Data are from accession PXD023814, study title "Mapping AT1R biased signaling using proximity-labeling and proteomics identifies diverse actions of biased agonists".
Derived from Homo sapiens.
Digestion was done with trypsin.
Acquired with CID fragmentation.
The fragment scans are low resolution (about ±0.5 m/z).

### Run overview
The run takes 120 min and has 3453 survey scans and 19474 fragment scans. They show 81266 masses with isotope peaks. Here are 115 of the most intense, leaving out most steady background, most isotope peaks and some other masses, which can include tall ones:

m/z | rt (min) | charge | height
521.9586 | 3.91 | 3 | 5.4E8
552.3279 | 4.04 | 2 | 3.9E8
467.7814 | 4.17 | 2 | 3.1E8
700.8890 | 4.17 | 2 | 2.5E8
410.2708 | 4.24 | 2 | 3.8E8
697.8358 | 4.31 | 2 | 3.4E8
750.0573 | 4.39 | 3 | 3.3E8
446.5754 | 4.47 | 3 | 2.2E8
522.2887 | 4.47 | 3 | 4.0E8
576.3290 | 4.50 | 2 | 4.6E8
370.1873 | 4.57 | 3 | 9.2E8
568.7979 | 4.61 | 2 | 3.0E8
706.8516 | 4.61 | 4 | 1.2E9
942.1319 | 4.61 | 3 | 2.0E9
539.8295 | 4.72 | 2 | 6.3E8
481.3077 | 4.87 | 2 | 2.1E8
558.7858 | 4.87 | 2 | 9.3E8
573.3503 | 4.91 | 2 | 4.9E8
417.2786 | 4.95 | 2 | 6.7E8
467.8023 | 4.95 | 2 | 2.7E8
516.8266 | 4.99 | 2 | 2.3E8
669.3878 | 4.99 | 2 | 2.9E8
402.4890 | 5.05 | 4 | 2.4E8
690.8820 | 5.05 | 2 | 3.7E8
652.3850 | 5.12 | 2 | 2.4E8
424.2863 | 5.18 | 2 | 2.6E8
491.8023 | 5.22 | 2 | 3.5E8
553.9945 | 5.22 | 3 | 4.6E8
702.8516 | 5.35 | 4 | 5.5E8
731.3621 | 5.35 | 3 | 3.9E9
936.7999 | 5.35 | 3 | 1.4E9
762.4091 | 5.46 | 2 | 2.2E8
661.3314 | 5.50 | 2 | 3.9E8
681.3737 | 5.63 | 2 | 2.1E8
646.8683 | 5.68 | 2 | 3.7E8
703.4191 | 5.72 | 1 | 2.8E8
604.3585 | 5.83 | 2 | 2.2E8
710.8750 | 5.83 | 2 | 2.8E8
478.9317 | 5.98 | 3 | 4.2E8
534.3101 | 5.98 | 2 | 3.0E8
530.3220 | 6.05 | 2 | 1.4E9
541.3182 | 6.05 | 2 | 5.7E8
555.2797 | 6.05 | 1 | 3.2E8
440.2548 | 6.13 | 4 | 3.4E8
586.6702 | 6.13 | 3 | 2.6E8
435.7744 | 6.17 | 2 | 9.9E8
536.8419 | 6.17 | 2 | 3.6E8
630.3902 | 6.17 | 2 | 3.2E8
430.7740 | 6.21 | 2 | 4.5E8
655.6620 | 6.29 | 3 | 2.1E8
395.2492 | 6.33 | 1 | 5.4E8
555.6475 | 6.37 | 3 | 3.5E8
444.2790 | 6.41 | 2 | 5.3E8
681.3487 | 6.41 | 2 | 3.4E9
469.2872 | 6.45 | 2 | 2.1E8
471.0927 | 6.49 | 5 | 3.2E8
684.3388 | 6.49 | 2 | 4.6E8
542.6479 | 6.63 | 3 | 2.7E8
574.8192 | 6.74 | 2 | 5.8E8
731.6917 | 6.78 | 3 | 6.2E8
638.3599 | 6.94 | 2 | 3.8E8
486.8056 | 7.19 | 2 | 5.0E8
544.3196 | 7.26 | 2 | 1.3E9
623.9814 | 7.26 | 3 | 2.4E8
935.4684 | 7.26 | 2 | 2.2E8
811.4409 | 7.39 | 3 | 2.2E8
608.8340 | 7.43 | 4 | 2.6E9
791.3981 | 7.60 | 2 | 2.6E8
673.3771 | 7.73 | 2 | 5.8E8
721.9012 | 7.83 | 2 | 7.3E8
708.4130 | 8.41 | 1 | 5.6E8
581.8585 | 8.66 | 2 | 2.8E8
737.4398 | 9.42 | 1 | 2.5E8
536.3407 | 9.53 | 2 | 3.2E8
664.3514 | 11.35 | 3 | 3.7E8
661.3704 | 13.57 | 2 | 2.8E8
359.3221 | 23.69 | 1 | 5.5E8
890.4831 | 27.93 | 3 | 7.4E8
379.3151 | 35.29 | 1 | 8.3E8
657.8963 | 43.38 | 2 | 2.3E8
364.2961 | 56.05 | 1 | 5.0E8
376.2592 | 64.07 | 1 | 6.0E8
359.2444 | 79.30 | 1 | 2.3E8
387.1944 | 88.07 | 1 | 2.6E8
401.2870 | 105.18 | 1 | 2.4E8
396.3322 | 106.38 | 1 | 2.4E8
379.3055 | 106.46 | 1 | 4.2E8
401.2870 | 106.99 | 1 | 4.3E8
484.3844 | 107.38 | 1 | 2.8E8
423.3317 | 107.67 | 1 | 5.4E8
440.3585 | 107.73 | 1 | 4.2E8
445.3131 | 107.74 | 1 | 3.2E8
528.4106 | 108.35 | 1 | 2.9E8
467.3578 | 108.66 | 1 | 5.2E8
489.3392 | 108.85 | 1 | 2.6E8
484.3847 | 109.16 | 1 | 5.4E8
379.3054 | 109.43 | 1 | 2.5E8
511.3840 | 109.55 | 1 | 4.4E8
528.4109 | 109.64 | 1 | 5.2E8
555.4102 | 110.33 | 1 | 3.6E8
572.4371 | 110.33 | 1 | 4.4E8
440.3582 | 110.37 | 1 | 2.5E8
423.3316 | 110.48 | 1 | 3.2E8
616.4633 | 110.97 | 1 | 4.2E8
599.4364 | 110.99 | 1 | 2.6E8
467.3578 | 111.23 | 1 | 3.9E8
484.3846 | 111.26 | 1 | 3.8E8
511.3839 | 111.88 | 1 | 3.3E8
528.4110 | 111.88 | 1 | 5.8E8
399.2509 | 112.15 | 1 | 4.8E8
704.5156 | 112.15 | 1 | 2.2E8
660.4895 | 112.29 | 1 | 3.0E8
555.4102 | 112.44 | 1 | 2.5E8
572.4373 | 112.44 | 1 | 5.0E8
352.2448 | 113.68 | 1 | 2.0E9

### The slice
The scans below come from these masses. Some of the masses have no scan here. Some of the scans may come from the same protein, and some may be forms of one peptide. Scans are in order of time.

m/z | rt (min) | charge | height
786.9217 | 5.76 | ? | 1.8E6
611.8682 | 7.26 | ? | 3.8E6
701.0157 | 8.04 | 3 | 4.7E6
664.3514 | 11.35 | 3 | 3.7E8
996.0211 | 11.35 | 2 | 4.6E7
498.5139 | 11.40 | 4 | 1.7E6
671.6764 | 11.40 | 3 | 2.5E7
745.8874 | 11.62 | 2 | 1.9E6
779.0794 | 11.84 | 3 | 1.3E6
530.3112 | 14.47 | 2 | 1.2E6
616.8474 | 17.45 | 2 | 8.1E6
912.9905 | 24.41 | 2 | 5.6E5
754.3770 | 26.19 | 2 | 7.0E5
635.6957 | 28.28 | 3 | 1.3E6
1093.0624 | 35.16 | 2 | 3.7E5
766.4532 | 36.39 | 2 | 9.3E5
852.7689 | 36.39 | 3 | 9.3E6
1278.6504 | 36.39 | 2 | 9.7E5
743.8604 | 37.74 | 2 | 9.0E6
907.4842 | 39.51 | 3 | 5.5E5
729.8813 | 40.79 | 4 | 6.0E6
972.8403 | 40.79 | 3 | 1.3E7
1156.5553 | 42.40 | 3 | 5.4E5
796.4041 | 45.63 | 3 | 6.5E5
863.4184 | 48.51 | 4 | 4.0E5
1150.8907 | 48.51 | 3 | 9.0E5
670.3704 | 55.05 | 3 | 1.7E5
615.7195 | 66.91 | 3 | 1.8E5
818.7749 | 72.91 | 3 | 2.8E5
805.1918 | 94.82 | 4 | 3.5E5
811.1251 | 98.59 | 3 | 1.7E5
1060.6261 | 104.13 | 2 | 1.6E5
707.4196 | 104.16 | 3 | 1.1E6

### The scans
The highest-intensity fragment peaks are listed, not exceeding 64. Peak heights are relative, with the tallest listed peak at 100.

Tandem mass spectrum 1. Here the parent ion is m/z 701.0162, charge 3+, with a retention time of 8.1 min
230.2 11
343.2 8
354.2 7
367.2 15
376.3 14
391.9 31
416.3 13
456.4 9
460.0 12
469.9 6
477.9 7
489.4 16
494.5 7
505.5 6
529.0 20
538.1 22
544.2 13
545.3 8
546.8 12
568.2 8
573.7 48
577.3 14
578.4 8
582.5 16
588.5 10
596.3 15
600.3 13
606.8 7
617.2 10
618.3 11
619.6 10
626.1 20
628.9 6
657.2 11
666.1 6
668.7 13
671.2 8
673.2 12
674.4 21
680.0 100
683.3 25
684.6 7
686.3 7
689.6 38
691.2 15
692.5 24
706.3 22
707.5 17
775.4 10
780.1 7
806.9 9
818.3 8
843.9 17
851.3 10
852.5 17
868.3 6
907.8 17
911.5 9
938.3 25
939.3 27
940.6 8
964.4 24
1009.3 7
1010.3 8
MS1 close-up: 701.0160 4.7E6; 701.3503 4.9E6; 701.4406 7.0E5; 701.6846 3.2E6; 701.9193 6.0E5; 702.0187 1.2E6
Matched peaks: y3 416.3; y4 544.2; y5 691.2; y6 851.3; y7 938.3; y8 1009.3; y15++ 868.3; b1 367.2; b3 577.3; b4 706.3; b8++ 546.8; b9++ 582.5; b14++ 907.8; y5-H2O 673.2; a5 775.4; b9-H2O++ or b9-NH3++ 573.7
Top hit: [TMT6plex]-HPLEPDSSASC[Carbamidomethyl]FQQLR
Assignment confidence: confident, 99%
Lower-ranked matches: none close
Protein: Solute carrier organic anion transporter family member 3A1 (SLCO3A1, Q9UIG8)

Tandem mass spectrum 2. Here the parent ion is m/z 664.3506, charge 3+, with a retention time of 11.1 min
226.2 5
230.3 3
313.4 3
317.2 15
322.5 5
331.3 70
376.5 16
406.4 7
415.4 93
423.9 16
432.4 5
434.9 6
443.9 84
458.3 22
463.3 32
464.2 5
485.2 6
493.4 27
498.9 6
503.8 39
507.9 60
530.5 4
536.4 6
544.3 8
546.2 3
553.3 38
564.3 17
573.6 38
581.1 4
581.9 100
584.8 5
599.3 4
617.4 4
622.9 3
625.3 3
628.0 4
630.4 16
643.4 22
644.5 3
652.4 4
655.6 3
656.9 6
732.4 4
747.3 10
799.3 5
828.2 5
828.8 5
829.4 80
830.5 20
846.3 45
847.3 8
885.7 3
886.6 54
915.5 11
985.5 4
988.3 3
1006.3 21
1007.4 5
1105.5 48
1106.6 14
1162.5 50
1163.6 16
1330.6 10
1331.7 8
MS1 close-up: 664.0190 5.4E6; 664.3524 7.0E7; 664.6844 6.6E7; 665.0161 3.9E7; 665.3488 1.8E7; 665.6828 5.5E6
Matched peaks: y1 376.5; y2 463.3; y3 564.3; y4++ 331.3; y5 732.4; y6 829.4; y6++ 415.4; y7 886.6; y7++ 443.9; y8 985.5; y8++ 493.4; y9++ 573.6; y10++ 622.9; b2 432.4; b5 747.3; b6 846.3; b6++ 423.9; b7 1006.3; b7++ 503.8; b8 1105.5; b8++ 553.3; b9 1162.5; b9++ 581.9; b10++ 630.4; b11 1330.6; y3-H2O 546.2; y4-H2O 643.4; y7-H2O++ 434.9; b7-H2O 988.3; b8-H2O++ 544.3; b11-H2O++ 656.9; b14-H2O++ 799.3; y2 isotope 464.2; y4-H2O isotope 644.5; y6 isotope 830.5; b6 isotope 847.3; b7 isotope 1007.4; b8 isotope 1106.6; b9 isotope 1163.6; b11 isotope 1331.7
Top hit: [TMT6plex]-MADEAVC[Carbamidomethyl]VGPAPTSK[TMT6plex]
Assignment confidence: confident, 99%
Lower-ranked matches: none close
Protein: Propionyl-CoA carboxylase alpha chain, mitochondrial (PCCA, P05165)

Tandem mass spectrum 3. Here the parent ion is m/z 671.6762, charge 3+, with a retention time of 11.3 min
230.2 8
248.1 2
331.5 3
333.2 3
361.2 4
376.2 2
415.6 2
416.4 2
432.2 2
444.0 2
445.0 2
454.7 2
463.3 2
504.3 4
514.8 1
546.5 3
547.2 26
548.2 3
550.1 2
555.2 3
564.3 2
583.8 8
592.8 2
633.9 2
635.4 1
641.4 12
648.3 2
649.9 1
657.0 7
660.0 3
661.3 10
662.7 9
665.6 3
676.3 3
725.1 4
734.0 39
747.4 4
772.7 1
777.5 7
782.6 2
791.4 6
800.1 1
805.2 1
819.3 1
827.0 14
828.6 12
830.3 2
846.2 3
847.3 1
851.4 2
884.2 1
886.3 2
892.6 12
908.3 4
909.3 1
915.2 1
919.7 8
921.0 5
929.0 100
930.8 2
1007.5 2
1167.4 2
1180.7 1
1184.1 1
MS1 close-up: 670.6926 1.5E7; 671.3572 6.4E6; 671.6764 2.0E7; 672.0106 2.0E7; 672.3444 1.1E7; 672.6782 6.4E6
Matched peaks: none made
Top hit: no reliable match

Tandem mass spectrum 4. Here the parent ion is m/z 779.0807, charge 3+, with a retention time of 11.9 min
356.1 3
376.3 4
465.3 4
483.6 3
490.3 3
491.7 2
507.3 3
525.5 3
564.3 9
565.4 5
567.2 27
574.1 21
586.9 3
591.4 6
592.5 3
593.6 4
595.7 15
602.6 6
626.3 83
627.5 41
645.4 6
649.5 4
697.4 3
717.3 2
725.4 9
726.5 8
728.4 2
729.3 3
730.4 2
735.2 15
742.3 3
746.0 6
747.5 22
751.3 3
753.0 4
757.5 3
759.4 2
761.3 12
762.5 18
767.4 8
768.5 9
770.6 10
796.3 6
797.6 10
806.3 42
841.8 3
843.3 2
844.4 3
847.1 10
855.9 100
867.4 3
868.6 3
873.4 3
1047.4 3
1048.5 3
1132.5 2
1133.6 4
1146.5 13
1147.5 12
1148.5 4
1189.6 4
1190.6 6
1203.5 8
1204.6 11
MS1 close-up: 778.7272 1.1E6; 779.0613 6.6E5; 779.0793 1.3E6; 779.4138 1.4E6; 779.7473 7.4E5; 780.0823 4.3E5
Matched peaks: y6 626.3; y7 725.4; y8 796.3; y9 867.4; y12 1132.5; y12++ 567.2; y13 1189.6; y13++ 595.7; b7 717.3; b10 1047.4; b11 1146.5; b12 1203.5; b15++ 735.2; b16++ 770.6; b17++ 806.3; b18++ 855.9; b16-H2O++ 761.3; y6 isotope 627.5; b11 isotope 1147.5
Top hit: [TMT6plex]-AASGGSGSENVGPPAAAVPGPLSR
Assignment confidence: probable, 90%
Lower-ranked matches: none close
Protein: Isoform 2 of Serine/threonine-protein kinase TAO2 (TAOK2, Q9UL54-2)

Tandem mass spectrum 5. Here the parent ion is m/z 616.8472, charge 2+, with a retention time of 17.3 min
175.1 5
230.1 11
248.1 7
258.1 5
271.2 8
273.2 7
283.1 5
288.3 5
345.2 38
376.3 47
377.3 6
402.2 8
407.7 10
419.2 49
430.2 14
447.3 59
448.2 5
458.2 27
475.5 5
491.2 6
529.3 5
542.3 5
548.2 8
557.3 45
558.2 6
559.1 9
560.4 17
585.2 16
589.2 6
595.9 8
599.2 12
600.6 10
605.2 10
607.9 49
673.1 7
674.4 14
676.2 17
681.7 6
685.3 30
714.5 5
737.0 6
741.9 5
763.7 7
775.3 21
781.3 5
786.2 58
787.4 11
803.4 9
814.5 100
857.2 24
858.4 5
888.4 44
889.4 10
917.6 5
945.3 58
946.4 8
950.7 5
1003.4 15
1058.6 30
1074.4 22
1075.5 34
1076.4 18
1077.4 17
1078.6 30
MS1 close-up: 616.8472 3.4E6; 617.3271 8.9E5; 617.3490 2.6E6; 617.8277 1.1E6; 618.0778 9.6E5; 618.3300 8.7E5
Matched peaks: y1 175.1; y2 288.3; y3 419.2; y4 548.2; y5 676.2; y6 775.3; y7 888.4; b1 345.2; b2 458.2; b3 557.3; b4 685.3; b5 814.5; b6 945.3; b7 1058.6; y2-NH3 271.2; y3-NH3 402.2; a2 430.2; a3 529.3; precursor-H2O++ 607.9; b3 isotope 558.2; y7 isotope 889.4; b6 isotope 946.4
Top hit: [TMT6plex]-DLVQEMIR
Assignment confidence: confident, 99%
Lower-ranked matches: none close
Protein: Propionyl-CoA carboxylase alpha chain, mitochondrial (PCCA, P05165)

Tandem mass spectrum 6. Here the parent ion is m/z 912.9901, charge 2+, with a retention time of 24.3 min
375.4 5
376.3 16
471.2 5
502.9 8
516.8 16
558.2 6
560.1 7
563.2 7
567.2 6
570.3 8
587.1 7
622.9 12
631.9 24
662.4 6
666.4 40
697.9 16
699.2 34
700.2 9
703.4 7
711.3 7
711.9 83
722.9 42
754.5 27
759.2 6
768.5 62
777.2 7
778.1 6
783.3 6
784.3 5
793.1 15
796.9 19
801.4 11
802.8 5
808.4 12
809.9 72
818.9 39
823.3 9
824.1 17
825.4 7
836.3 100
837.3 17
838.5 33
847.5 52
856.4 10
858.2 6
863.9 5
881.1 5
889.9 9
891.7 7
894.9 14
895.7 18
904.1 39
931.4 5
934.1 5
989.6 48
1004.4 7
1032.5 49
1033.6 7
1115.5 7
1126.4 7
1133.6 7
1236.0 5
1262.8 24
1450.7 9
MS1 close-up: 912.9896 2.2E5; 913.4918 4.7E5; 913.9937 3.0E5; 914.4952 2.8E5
Matched peaks: y5 563.2; y7 793.1; y9 989.6; y10 1126.4; b2 471.2; b3 570.3; b4 699.2; b5 836.3; b7 1032.5; b7++ 516.8; b8 1133.6; b9 1262.8; b9++ 631.9; b10++ 711.9; b11++ 768.5; b12++ 818.9; b13++ 847.5; b8-H2O 1115.5; a5 808.4; precursor-H2O++ 904.1; b4 isotope 700.2; b5 isotope 837.3; b7 isotope 1033.6
Top hit: [TMT6plex]-LQVEHPVTEC[Carbamidomethyl]ITGL
Assignment confidence: confident, 99%
Lower-ranked matches: none close
Protein: Propionyl-CoA carboxylase alpha chain, mitochondrial (PCCA, P05165)

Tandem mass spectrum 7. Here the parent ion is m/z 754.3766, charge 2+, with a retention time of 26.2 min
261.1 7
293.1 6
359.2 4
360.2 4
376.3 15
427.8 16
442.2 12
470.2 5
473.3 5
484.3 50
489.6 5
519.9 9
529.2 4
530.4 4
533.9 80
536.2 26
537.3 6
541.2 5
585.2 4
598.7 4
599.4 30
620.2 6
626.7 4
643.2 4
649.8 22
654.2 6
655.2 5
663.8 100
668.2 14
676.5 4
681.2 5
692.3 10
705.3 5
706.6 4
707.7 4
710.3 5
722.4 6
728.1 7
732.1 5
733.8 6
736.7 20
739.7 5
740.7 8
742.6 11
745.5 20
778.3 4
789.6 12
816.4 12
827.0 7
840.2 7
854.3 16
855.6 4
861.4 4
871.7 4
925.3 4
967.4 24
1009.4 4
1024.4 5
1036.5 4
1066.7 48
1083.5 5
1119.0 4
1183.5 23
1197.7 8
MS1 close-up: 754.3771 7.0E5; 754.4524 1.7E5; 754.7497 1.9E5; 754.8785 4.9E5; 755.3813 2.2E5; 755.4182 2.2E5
Matched peaks: y3 442.2; y4 541.2; y5 654.2; y6 840.2; b1 359.2; b4 668.2; b5 854.3; b5++ 427.8; b6 967.4; b6++ 484.3; b7 1066.7; b7++ 533.9; b8 1197.7; b8++ 599.4; b9++ 663.8; y2-H2O 293.1; precursor-H2O++ 745.5
Top hit: [TMT6plex]-EHTAWLVMEY
Assignment confidence: confident, 99%
Lower-ranked matches: none close
Protein: Isoform 2 of Serine/threonine-protein kinase TAO2 (TAOK2, Q9UL54-2) (or a close relative)

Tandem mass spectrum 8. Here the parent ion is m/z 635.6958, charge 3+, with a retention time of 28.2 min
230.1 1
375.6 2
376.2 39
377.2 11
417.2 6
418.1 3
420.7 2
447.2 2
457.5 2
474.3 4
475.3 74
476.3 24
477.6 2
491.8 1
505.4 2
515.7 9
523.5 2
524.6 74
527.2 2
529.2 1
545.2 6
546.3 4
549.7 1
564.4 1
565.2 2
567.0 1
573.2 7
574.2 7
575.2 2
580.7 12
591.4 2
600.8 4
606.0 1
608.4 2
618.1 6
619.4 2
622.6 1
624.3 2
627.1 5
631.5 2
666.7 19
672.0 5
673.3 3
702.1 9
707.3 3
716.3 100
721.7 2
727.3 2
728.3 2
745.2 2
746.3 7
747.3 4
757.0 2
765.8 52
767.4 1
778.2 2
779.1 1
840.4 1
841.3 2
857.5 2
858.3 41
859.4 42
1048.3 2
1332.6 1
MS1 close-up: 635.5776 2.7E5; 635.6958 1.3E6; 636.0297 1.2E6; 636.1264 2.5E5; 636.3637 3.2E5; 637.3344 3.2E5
Matched peaks: y1 376.2; y2 475.3; y5 746.3; y8++ 524.6; b6 858.3; b11++ 666.7; b12++ 716.3; b13++ 765.8; b4-NH3 627.1; y8-NH3++ or y8-H2O++ 515.7; y9++ or b9++ 580.7; y1 isotope 377.2; y2 isotope 476.3; y5 isotope 747.3
Top hit: [TMT6plex]-AEVN[Deamidated]TIPGFDGVVK[TMT6plex]
Assignment confidence: probable, 95%
Lower-ranked matches: none close
Protein: Propionyl-CoA carboxylase alpha chain, mitochondrial (PCCA, P05165)

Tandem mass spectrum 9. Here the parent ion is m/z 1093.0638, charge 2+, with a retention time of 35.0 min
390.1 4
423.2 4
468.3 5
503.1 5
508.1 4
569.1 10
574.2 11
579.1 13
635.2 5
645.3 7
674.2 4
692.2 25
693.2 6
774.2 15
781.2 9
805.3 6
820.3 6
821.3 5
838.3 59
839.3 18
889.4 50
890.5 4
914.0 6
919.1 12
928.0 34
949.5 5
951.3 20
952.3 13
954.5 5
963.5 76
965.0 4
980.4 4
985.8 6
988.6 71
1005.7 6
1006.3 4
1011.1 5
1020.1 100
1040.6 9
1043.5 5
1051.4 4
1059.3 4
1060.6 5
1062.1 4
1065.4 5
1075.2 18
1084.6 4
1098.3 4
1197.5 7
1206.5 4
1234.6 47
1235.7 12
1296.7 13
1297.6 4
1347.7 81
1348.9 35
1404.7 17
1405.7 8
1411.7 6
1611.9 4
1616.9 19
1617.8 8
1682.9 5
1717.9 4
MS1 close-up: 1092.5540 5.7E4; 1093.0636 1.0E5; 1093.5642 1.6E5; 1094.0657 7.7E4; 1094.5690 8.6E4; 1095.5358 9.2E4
Matched peaks: y4 468.3; y5 569.1; y7 781.2; y8 838.3; y9 951.3; y10 1098.3; y11 1197.5; y12 1296.7; y13 1411.7; y15 1611.9; y16 1682.9; b1 390.1; b2 503.1; b3 574.2; b4 645.3; b5 774.2; b6 889.4; b7 988.6; b9 1234.6; b10 1347.7; b11 1404.7; b13 1616.9; b14 1717.9; b15++ 928.0; b16++ 963.5; b17++ 1020.1; y8-H2O 820.3; b15-H2O++ 919.1; a9 1206.5; y8 isotope 839.3; b6 isotope 890.5; y9 isotope 952.3; b9 isotope 1235.7; y12 isotope 1297.6; b11 isotope 1405.7; b13 isotope 1617.8
Top hit: [TMT6plex]-C[Carbamidomethyl]LAAEDVVFIGPDTHAIQ
Assignment confidence: confident, 99%
Lower-ranked matches: none close
Protein: Propionyl-CoA carboxylase alpha chain, mitochondrial (PCCA, P05165)

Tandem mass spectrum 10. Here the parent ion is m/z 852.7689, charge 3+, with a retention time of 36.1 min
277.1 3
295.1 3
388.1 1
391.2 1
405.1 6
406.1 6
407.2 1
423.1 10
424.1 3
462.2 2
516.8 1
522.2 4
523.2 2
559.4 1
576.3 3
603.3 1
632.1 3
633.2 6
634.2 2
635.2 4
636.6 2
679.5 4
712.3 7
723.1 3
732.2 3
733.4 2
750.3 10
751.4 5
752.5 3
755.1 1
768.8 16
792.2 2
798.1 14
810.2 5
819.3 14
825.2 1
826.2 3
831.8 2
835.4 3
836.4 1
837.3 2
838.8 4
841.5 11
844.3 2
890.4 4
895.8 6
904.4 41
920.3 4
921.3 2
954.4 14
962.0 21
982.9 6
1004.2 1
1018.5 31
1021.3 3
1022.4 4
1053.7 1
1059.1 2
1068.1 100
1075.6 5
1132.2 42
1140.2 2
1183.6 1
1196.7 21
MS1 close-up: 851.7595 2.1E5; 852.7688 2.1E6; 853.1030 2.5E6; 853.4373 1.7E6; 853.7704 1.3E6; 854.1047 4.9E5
Matched peaks: y2 295.1; y3 423.1; y4 522.2; y5 635.2; y6 750.3; y8 920.3; y9 1021.3; b9++ 632.1; b11++ 768.8; b14++ 904.4; b15++ 962.0; b16++ 1018.5; y2-H2O 277.1; y3-H2O 405.1; y6-H2O 732.2; b12++ or b5-NH3 819.3; y3 isotope 424.1; y4 isotope 523.2; y6-H2O isotope 733.4; y6 isotope 751.4; y8 isotope 921.3
Top hit: [TMT6plex]-LQVEHPVTEC[Carbamidomethyl]ITGLDLVQEM[Oxidation]
Assignment confidence: confident, 99%
Lower-ranked matches: none close
Protein: Propionyl-CoA carboxylase alpha chain, mitochondrial (PCCA, P05165)

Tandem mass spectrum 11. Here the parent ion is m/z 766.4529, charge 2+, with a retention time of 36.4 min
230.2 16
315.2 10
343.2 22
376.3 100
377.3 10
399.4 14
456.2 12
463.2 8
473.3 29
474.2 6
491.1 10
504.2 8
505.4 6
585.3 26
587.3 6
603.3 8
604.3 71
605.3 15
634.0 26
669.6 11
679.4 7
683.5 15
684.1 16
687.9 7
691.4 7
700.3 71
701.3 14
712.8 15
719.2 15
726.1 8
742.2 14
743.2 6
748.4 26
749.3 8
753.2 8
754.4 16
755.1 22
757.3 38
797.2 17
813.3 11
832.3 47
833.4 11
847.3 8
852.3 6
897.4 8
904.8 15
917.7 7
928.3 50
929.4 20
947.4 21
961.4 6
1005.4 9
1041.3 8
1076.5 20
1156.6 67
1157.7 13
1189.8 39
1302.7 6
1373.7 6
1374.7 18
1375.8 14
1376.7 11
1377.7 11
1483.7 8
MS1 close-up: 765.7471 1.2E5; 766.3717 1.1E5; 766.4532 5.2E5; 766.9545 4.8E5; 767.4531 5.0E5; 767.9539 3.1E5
Matched peaks: y1 376.3; y2 491.1; y3 604.3; y4 719.2; y5 832.3; y6 947.4; y7 1076.5; y8 1189.8; b1 343.2; b2 456.2; b3 585.3; b4 700.3; b5 813.3; b6 928.3; b8 1156.6; y2-H2O 473.3; y3-NH3 587.3; a1 315.2; precursor-H2O++ 757.3; y1 isotope 377.3; y3 isotope 605.3; b4 isotope 701.3; y5 isotope 833.4; b6 isotope 929.4; b8 isotope 1157.7
Top hit: [TMT6plex]-ILEDLDLDK[TMT6plex]
Assignment confidence: confident, 99%
Lower-ranked matches: none close
Protein: Formin-like protein 3 (FMNL3, Q8IVF7)

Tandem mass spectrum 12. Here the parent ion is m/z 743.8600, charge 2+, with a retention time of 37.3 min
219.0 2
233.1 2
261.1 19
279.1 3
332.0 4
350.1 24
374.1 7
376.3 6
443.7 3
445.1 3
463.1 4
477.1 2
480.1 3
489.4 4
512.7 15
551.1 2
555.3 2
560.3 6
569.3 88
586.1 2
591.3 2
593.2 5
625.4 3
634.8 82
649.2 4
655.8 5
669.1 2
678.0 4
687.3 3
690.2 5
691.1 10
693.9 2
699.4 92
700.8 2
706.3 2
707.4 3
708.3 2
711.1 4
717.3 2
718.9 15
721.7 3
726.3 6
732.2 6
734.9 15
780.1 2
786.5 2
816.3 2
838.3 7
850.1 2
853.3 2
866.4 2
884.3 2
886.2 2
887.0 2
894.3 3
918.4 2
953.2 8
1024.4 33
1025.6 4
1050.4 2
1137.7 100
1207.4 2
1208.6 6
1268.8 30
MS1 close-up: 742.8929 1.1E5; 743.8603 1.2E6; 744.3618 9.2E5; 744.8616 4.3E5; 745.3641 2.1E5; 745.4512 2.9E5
Matched peaks: y3 350.1; y4 463.1; y6 649.2; y8 894.3; b2 480.1; b3 593.2; b4 707.4; b5 838.3; b6 953.2; b7 1024.4; b8 1137.7; b9 1268.8; y3-H2O 332.0; y4-H2O 445.1; b4-NH3 690.2; precursor-H2O++ 734.9; b7 isotope 1025.6
Top hit: [TMT6plex]-SYLNMDAIMEA
Assignment confidence: confident, 99%
Lower-ranked matches: none close
Protein: Propionyl-CoA carboxylase alpha chain, mitochondrial (PCCA, P05165)

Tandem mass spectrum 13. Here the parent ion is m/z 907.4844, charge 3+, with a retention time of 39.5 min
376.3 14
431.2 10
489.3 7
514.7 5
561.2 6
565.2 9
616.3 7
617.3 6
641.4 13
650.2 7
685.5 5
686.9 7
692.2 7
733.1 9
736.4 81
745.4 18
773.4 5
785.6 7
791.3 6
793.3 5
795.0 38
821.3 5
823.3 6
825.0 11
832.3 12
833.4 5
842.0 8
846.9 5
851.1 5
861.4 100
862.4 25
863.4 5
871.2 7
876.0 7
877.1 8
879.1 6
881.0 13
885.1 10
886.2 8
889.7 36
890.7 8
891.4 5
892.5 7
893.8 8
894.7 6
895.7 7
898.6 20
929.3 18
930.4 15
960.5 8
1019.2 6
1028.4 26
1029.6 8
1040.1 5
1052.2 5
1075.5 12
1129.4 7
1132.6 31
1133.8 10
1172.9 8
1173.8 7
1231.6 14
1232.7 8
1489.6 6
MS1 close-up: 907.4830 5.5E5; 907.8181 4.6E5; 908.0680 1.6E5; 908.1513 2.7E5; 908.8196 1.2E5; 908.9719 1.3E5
Matched peaks: y1 376.3; y2 489.3; y5 861.4; y5++ 431.2; y6 960.5; y7 1075.5; y8 1132.6; y9 1231.6; y9++ 616.3; y13++ 846.9; b5 773.4; b7 929.3; b8 1028.4; b9 1129.4; b9++ 565.2; b12 1489.6; b12++ 745.4; b13++ 795.0; b14++ 823.3; b15++ 881.0; b20++ 1172.9; b11-H2O++ 686.9; b12-H2O++ 736.4; y5 isotope 862.4; b8 isotope 1029.6; y9 isotope 1232.7
Top hit: [TMT6plex]-DQGENGVVTC[Carbamidomethyl]TVVGDVPFQLK[TMT6plex]
Assignment confidence: confident, 99%
Lower-ranked matches: none close
Protein: Protocadherin-7 (PCDH7, O60245)

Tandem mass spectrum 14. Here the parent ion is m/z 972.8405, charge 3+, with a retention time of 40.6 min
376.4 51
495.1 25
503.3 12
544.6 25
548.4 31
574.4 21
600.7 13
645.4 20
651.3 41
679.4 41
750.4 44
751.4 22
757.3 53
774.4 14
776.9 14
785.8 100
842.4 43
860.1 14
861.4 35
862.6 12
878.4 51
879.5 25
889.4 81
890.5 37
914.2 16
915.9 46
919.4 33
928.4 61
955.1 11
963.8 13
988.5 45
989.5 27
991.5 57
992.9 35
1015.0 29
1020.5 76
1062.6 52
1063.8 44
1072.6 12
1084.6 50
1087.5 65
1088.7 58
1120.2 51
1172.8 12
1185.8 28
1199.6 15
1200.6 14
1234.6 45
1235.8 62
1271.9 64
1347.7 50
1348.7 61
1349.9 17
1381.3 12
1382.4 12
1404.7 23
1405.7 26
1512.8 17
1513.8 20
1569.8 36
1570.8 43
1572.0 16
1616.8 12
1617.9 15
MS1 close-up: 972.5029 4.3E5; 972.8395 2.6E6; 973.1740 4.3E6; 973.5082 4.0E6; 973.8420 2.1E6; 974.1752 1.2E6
Relative to scan 9, this peptide measures about 731.39 Da heavier. Shared peaks include that scan's b7, b9, b10, b11, b13, b15++, b16++ and b17++. Shifted by that mass: that scan's y4 to 1199.6 (y9 here), y7 to 1512.8 (y12 here), y8 to 1569.8 (y13 here).
Matched peaks: y1 376.4; y3 548.4; y4 679.4; y5 750.4; y6 878.4; y7 991.5; y8 1062.6; y9 1199.6; y12 1512.8; y12++ 757.3; y13 1569.8; y13++ 785.8; y14++ 842.4; y15++ 915.9; y17++ 1015.0; b2 503.3; b3 574.4; b4 645.4; b5 774.4; b6 889.4; b7 988.5; b8 1087.5; b9 1234.6; b10 1347.7; b11 1404.7; b13 1616.8; b15++ 928.4; b16++ 963.8; b17++ 1020.5; y6 isotope 879.5; b6 isotope 890.5; b7 isotope 989.5; y8 isotope 1063.8; y12 isotope 1513.8; y13 isotope 1570.8; b13 isotope 1617.9
Top hit: [TMT6plex]-C[Carbamidomethyl]LAAEDVVFIGPDTHAIQAMGDK[TMT6plex]
Assignment confidence: confident, 99%
Lower-ranked matches: none close
Protein: Propionyl-CoA carboxylase alpha chain, mitochondrial (PCCA, P05165)

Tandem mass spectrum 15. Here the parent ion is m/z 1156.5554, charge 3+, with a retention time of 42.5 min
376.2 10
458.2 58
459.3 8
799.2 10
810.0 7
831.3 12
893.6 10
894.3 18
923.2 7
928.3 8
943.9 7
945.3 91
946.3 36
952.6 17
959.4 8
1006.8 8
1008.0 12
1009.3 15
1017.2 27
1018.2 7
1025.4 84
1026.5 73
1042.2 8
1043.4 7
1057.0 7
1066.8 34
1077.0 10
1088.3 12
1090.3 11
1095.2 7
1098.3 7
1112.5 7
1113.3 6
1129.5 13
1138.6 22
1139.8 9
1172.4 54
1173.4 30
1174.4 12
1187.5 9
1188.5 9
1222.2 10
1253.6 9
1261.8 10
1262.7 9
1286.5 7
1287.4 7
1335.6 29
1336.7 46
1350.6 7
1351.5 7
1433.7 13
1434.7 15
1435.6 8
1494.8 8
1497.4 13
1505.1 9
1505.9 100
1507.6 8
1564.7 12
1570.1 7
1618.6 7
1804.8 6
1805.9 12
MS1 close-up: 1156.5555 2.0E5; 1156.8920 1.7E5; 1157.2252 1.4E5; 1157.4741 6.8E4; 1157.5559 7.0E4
Matched peaks: y4 458.2; y7 799.2; y8 928.3; y9 1025.4; y10 1172.4; y11 1335.6; y12 1434.7; y22++ 1261.8; y28++ 1570.1; b6 831.3; b7 945.3; b8 1042.2; b10 1286.5; b11 1433.7; b13 1618.6; b15 1804.8; b16++ 952.6; b17++ 1017.2; b18++ 1066.8; b25++ 1505.1; b17-H2O++ 1008.0; b15-H2O++ or b15-NH3++ 894.3; y4 isotope 459.3; b7 isotope 946.3; y10 isotope 1173.4; y12 isotope 1435.6
Top hit: [TMT6plex]-VGDTNDNPPM[Oxidation]FGQSVVEVYFPENNIPGER with an M+1 precursor
Assignment confidence: likely, 70%
Lower-ranked matches: [TMT6plex]-VGDTNDNPPM[Oxidation]FGQSVVEVYFPEN[Deamidated]NIPGER (unlikely, 15%); [TMT6plex]-VGDTNDNPPM[Oxidation]FGQSVVEVYFPENN[Deamidated]IPGER (unlikely, 10%)
Protein: Protocadherin-7 (PCDH7, O60245)

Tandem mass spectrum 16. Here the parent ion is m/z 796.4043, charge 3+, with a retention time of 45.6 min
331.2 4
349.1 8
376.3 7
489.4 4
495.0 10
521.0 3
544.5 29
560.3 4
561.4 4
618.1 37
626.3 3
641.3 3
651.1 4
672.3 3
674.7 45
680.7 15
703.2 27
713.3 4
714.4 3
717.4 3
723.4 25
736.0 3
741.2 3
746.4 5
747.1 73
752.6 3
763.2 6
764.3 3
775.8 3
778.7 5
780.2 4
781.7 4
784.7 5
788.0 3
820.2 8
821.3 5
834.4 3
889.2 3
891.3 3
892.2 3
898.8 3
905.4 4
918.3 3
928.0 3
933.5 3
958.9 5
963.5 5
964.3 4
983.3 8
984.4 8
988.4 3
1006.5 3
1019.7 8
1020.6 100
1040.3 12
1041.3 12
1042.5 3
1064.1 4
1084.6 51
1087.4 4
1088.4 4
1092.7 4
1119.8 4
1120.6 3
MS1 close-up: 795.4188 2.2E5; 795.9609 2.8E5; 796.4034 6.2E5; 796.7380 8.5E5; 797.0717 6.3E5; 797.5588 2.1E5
Relative to scan 9, the neutral mass is about 202.08 Da heavier. Recurring here: that scan's b6, b7, b15++ and b16++. Moved by the same mass: scan 9's y7 to 983.3 (y9 here), y8 to 1040.3 (y10 here).
Matched peaks: y3 349.1; y9 983.3; y10 1040.3; b6 889.2; b7 988.4; b7++ 495.0; b8 1087.4; b8++ 544.5; b10++ 674.7; b11++ 703.2; b15++ 928.0; b16++ 963.5
Top hit: [TMT6plex]-C[Carbamidomethyl]LAAEDVVFIGPDTHAIQAM
Assignment confidence: probable, 90%
Lower-ranked matches: none close
Protein: Propionyl-CoA carboxylase alpha chain, mitochondrial (PCCA, P05165)

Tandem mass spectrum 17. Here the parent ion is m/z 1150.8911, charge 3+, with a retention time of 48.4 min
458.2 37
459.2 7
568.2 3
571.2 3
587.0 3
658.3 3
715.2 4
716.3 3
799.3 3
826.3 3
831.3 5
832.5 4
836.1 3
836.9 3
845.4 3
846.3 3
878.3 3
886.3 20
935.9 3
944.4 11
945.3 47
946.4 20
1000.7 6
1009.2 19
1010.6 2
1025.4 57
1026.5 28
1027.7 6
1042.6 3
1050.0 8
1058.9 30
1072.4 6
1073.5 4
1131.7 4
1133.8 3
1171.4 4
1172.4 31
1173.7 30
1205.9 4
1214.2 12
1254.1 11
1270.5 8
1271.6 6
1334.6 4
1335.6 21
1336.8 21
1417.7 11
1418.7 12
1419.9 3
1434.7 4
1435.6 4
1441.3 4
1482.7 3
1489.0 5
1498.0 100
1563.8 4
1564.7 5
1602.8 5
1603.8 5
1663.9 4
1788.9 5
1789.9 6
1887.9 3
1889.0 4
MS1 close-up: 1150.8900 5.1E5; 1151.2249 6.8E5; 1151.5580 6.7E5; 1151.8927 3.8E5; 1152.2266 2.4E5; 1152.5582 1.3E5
Matched peaks: y4 458.2; y5 571.2; y7 799.3; y9 1025.4; y10 1172.4; y11 1335.6; y12 1434.7; y13 1563.8; b6 831.3; b7 945.3; b8 1042.6; b10 1270.5; b11 1417.7; b13 1602.8; b14++ 845.4; b15 1788.9; b16 1887.9; b16++ 944.4; b17++ 1009.2; b18++ 1058.9; b15-H2O++ or b15-NH3++ 886.3; y4 isotope 459.2; b7 isotope 946.4; y9 isotope 1026.5; b10 isotope 1271.6; b11 isotope 1418.7; y12 isotope 1435.6; b13 isotope 1603.8; b15 isotope 1789.9; b16 isotope 1889.0
Top hit: [TMT6plex]-VGDTNDNPPMFGQSVVEVYFPENNIPGER
Assignment confidence: confident, 99%
Lower-ranked matches: none close
Protein: Protocadherin-7 (PCDH7, O60245)

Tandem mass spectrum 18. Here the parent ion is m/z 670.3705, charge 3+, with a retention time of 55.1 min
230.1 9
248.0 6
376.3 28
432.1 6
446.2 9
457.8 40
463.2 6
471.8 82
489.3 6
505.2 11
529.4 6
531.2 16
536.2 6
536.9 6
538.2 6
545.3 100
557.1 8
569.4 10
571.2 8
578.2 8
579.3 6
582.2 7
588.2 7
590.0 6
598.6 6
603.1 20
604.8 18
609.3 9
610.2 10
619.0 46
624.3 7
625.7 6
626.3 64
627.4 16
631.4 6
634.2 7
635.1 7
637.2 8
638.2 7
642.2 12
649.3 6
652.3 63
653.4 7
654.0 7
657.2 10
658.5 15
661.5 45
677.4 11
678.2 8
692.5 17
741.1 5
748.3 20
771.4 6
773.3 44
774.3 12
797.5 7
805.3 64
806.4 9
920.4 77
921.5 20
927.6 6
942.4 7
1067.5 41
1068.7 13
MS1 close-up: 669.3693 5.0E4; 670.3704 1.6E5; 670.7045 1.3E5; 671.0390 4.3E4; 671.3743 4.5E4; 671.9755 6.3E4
Matched peaks: y5 626.3; y6 773.3; y7 920.4; y8 1067.5; y9++ 603.1; y10++ 631.4; b3 578.2; b4 677.4; b5 748.3; b6 805.3; b7 942.4; b7++ 471.8; b8++ 545.3; b9++ 619.0; b10++ 692.5; b12++ 797.5; y5-NH3 609.3; b8-H2O++ 536.2; a4 649.3; b9-NH3++ or b9-H2O++ 610.2; y5 isotope 627.4; y6 isotope 774.3; b6 isotope 806.4; y7 isotope 921.5; y8 isotope 1068.7
Top hit: [TMT6plex]-FNSVAGHFFFPLLQR
Assignment confidence: confident, 99%
Lower-ranked matches: none close
Protein: Telomere length regulation protein TEL2 homolog (TELO2, Q9Y4R8)

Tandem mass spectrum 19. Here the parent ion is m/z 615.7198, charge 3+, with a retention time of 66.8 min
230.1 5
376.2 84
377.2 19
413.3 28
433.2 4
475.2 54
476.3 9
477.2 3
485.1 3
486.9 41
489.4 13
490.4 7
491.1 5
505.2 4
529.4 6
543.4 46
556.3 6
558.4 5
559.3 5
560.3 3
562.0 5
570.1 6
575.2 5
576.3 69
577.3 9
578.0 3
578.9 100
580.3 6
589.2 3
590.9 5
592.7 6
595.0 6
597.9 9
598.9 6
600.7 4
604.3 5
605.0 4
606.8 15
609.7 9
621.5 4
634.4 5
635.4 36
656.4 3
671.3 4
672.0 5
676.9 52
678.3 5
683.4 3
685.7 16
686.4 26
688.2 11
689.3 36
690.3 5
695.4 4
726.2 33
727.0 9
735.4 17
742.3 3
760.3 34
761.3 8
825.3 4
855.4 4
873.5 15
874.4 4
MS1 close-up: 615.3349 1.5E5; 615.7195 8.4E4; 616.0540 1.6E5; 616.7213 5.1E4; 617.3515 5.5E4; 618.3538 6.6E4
Matched peaks: y1 376.2; y2 475.2; y3 576.3; y4 689.3; y5 760.3; y6 873.5; b3 575.2; b4 688.2; b5 825.3; b5++ 413.3; b6++ 486.9; b7++ 543.4; b8++ 578.9; b9++ 635.4; b10++ 686.4; b11++ 735.4; b10-H2O++ 676.9; precursor-H2O+++ 609.7; y1 isotope 377.2; y2 isotope 476.3; y3 isotope 577.3; y4 isotope 690.3; y5 isotope 761.3; y6 isotope 874.4
Top hit: [TMT6plex]-MTLLHFIALTVK[TMT6plex]
Assignment confidence: confident, 99%
Lower-ranked matches: none close
Protein: Formin-like protein 3 (FMNL3, Q8IVF7)

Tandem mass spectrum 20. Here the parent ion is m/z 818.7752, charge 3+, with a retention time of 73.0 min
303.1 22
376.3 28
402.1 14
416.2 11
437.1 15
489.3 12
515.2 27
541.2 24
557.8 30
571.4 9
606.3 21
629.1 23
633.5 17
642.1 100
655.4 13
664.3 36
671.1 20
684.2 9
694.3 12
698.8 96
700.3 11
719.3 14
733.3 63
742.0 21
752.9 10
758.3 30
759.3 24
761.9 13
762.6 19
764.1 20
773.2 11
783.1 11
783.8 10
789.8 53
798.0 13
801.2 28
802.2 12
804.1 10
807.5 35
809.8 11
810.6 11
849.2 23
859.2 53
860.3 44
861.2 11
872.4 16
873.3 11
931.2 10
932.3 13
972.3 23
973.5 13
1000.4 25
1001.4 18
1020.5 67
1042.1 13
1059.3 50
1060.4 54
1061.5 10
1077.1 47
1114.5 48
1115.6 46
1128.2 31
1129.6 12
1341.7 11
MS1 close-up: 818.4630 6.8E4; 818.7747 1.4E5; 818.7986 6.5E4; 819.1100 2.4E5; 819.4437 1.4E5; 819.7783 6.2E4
Matched peaks: y2 303.1; y3 416.2; y4 515.2; y5 629.1; y6 758.3; y7 859.2; y8 972.3; y9 1059.3; b5 773.2; b6 872.4; b7 1000.4; b8 1114.5; b10++ 642.1; b11++ 698.8; b12++ 742.0; b17++ 1020.5; b6 isotope 873.3; y8 isotope 973.5; b7 isotope 1001.4
Top hit: [TMT6plex]-VELSDVQNPAISITENVLHF
Assignment confidence: confident, 99%
Lower-ranked matches: none close
Protein: Very-long-chain (3R)-3-hydroxyacyl-CoA dehydratase 3 (HACD3, Q9P035)

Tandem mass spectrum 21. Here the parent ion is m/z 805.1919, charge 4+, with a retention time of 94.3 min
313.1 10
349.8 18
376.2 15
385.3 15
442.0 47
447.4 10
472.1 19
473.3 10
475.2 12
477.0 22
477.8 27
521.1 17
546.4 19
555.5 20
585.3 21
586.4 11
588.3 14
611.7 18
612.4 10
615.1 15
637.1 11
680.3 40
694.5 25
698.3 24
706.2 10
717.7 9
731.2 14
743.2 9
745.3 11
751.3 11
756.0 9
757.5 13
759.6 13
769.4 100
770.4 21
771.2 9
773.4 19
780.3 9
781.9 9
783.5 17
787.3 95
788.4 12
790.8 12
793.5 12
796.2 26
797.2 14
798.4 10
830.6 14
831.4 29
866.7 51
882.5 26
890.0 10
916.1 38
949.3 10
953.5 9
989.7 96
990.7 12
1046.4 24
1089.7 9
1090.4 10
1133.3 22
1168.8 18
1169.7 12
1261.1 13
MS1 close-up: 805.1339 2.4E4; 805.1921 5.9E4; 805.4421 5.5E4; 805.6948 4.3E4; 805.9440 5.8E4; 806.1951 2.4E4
Matched peaks: y3 376.2; y6 780.3; y12++ 757.5; y14++ 866.7; y15++ 916.1; y16++ 989.7; y17++ 1046.4; y18++ 1089.7; y19++ 1133.3; y20++ 1168.8; y22++ 1261.1; b2 472.1; b3 585.3; b4 698.3; b5 769.4; b6 882.5; b6++ 442.0; b7 953.5; b4-H2O 680.3; b3 isotope 586.4; b5 isotope 770.4
Top hit: [TMT6plex]-NQLLAIASSLFVAFQLRAQHFQENSR
Assignment confidence: confident, 99%
Lower-ranked matches: none close
Protein: Propionyl-CoA carboxylase alpha chain, mitochondrial (PCCA, P05165)

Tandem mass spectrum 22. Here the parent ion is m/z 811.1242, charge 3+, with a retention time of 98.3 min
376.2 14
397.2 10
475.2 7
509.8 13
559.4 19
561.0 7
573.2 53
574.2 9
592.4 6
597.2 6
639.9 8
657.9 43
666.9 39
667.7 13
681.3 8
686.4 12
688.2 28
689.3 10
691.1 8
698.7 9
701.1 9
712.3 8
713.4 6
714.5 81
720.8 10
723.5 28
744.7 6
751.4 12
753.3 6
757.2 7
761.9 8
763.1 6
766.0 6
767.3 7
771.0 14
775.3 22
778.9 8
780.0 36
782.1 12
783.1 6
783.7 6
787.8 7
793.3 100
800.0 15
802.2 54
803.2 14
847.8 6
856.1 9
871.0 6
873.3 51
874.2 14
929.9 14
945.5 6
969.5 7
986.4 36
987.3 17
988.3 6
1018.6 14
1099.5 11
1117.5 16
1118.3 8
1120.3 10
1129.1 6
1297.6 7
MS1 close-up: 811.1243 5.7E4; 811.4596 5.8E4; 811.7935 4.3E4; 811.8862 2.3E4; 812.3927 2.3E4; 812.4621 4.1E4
Matched peaks: y5 573.2; y6 688.2; y7 802.2; y8 873.3; y10 1099.5; y12++ 657.9; b7 1018.6; b7++ 509.8; b8 1117.5; b8++ 559.4; b10++ 666.9; b11++ 723.5; b12++ 780.0; b15++ 929.9; b19++ 1129.1; y12-NH3 1297.6; b11-H2O++ 714.5; b12-H2O++ 771.0; y9 or y18++ 986.4; y5 isotope 574.2; y6 isotope 689.3; y7 isotope 803.2; y8 isotope 874.2
Top hit: [TMT6plex]-VMQLFGLVNTLLANDPTSLR
Assignment confidence: probable, 90%
Lower-ranked matches: none close
Protein: Serine/threonine-protein kinase mTOR (MTOR, P42345)

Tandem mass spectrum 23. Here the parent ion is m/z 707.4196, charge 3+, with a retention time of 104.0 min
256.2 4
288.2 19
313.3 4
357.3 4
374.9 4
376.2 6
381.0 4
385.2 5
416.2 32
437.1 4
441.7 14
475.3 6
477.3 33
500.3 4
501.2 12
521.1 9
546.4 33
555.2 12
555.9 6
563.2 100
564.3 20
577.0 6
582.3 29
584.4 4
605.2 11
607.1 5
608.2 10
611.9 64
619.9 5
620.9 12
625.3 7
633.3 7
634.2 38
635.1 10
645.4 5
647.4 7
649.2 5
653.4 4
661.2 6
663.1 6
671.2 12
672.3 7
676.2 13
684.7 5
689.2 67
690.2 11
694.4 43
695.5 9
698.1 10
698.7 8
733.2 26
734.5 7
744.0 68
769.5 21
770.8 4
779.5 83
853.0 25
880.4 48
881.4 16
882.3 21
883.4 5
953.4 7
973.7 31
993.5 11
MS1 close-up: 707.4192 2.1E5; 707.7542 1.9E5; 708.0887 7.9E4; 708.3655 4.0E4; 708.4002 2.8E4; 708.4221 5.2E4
Against scan 21, the neutral mass is about 1097.50 Da lighter. Shared peaks include that scan's b4, b5, b6 and b7. Shifted by that mass, divided by the ion's charge: scan 21's y19++ to 584.4 (y10++ here), y20++ to 619.9 (y11++ here).
Matched peaks: y2 288.2; y3 416.2; y4 563.2; y5 634.2; y6 733.2; y7 880.4; y8 993.5; y10++ 584.4; y11++ 619.9; y12++ 676.2; b4 698.1; b5 769.5; b6 882.3; b7 953.4; b7++ 477.3; b8++ 521.1; b10++ 620.9; b11++ 694.4; b12++ 744.0; b13++ 779.5; b14++ 853.0; b16++ 973.7; b9-H2O++ 555.2; b10-H2O++ 611.9; y5 isotope 635.1; y7 isotope 881.4; b6 isotope 883.4
Top hit: [TMT6plex]-NQLLAIASSLFVAFQLR
Assignment confidence: confident, 99%
Lower-ranked matches: none close
Protein: Propionyl-CoA carboxylase alpha chain, mitochondrial (PCCA, P05165)

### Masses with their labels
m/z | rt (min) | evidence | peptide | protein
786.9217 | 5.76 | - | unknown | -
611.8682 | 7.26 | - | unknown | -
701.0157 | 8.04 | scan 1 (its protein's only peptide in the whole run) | [TMT6plex]-HPLEPDSSASC[Carbamidomethyl]FQQLR | SLCO3A1 (rests on one peptide)
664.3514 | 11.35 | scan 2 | [TMT6plex]-MADEAVC[Carbamidomethyl]VGPAPTSK[TMT6plex] | PCCA
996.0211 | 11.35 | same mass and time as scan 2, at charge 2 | [TMT6plex]-MADEAVC[Carbamidomethyl]VGPAPTSK[TMT6plex] | PCCA
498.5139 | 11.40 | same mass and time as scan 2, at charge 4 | [TMT6plex]-MADEAVC[Carbamidomethyl]VGPAPTSK[TMT6plex] | PCCA
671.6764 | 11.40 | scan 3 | unknown | -
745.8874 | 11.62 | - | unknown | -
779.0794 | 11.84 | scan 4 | [TMT6plex]-AASGGSGSENVGPPAAAVPGPLSR | TAOK2
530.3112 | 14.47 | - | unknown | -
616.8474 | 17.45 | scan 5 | [TMT6plex]-DLVQEMIR | PCCA
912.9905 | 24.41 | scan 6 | [TMT6plex]-LQVEHPVTEC[Carbamidomethyl]ITGL | PCCA
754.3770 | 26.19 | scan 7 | [TMT6plex]-EHTAWLVMEY | TAOK2 (or a close relative)
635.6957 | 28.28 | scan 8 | [TMT6plex]-AEVN[Deamidated]TIPGFDGVVK[TMT6plex] | PCCA
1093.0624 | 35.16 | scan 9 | [TMT6plex]-C[Carbamidomethyl]LAAEDVVFIGPDTHAIQ | PCCA
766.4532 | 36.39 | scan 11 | [TMT6plex]-ILEDLDLDK[TMT6plex] | FMNL3
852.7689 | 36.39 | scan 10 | [TMT6plex]-LQVEHPVTEC[Carbamidomethyl]ITGLDLVQEM[Oxidation] | PCCA
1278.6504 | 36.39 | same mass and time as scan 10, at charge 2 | [TMT6plex]-LQVEHPVTEC[Carbamidomethyl]ITGLDLVQEM[Oxidation] | PCCA
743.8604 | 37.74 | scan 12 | [TMT6plex]-SYLNMDAIMEA | PCCA
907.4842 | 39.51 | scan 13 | [TMT6plex]-DQGENGVVTC[Carbamidomethyl]TVVGDVPFQLK[TMT6plex] | PCDH7
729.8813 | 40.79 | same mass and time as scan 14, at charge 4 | [TMT6plex]-C[Carbamidomethyl]LAAEDVVFIGPDTHAIQAMGDK[TMT6plex] | PCCA
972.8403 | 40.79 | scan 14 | [TMT6plex]-C[Carbamidomethyl]LAAEDVVFIGPDTHAIQAMGDK[TMT6plex] | PCCA
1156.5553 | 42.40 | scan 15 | [TMT6plex]-VGDTNDNPPM[Oxidation]FGQSVVEVYFPENNIPGER with an M+1 precursor (uncertain) | PCDH7
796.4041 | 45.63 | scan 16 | [TMT6plex]-C[Carbamidomethyl]LAAEDVVFIGPDTHAIQAM | PCCA
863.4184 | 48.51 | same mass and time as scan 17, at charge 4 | [TMT6plex]-VGDTNDNPPMFGQSVVEVYFPENNIPGER | PCDH7
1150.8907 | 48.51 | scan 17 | [TMT6plex]-VGDTNDNPPMFGQSVVEVYFPENNIPGER | PCDH7
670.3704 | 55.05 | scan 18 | [TMT6plex]-FNSVAGHFFFPLLQR | TELO2
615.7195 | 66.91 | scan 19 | [TMT6plex]-MTLLHFIALTVK[TMT6plex] | FMNL3
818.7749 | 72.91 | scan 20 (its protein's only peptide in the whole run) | [TMT6plex]-VELSDVQNPAISITENVLHF | HACD3 (rests on one peptide)
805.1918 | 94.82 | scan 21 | [TMT6plex]-NQLLAIASSLFVAFQLRAQHFQENSR | PCCA
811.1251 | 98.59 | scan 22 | [TMT6plex]-VMQLFGLVNTLLANDPTSLR | MTOR
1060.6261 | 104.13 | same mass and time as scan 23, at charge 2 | [TMT6plex]-NQLLAIASSLFVAFQLR | PCCA
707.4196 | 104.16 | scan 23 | [TMT6plex]-NQLLAIASSLFVAFQLR | PCCA

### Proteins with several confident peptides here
- Scans 2, 5, 6, 8, 9, 10, 12, 14, 16, 21 and 23: 11 peptides of Propionyl-CoA carboxylase alpha chain, mitochondrial (PCCA, P05165). These scans cover residues 105-130, 155-177, 187-200, 354-375 and 523-548 of its 728 residues.
- Scans 4 and 7: 2 peptides of Isoform 2 of Serine/threonine-protein kinase TAO2 (TAOK2, Q9UL54-2). These scans cover residues 98-107 and 1009-1032 of its 1049 residues. 1 of the peptides could also come from a close relative.
- Scans 11 and 19: 2 peptides of Formin-like protein 3 (FMNL3, Q8IVF7). These scans cover residues 597-605 and 806-817 of its 1028 residues.
- Scans 13, 15 and 17: 2 peptides of Protocadherin-7 (PCDH7, O60245). These scans cover residues 451-471 and 525-553 of its 1069 residues.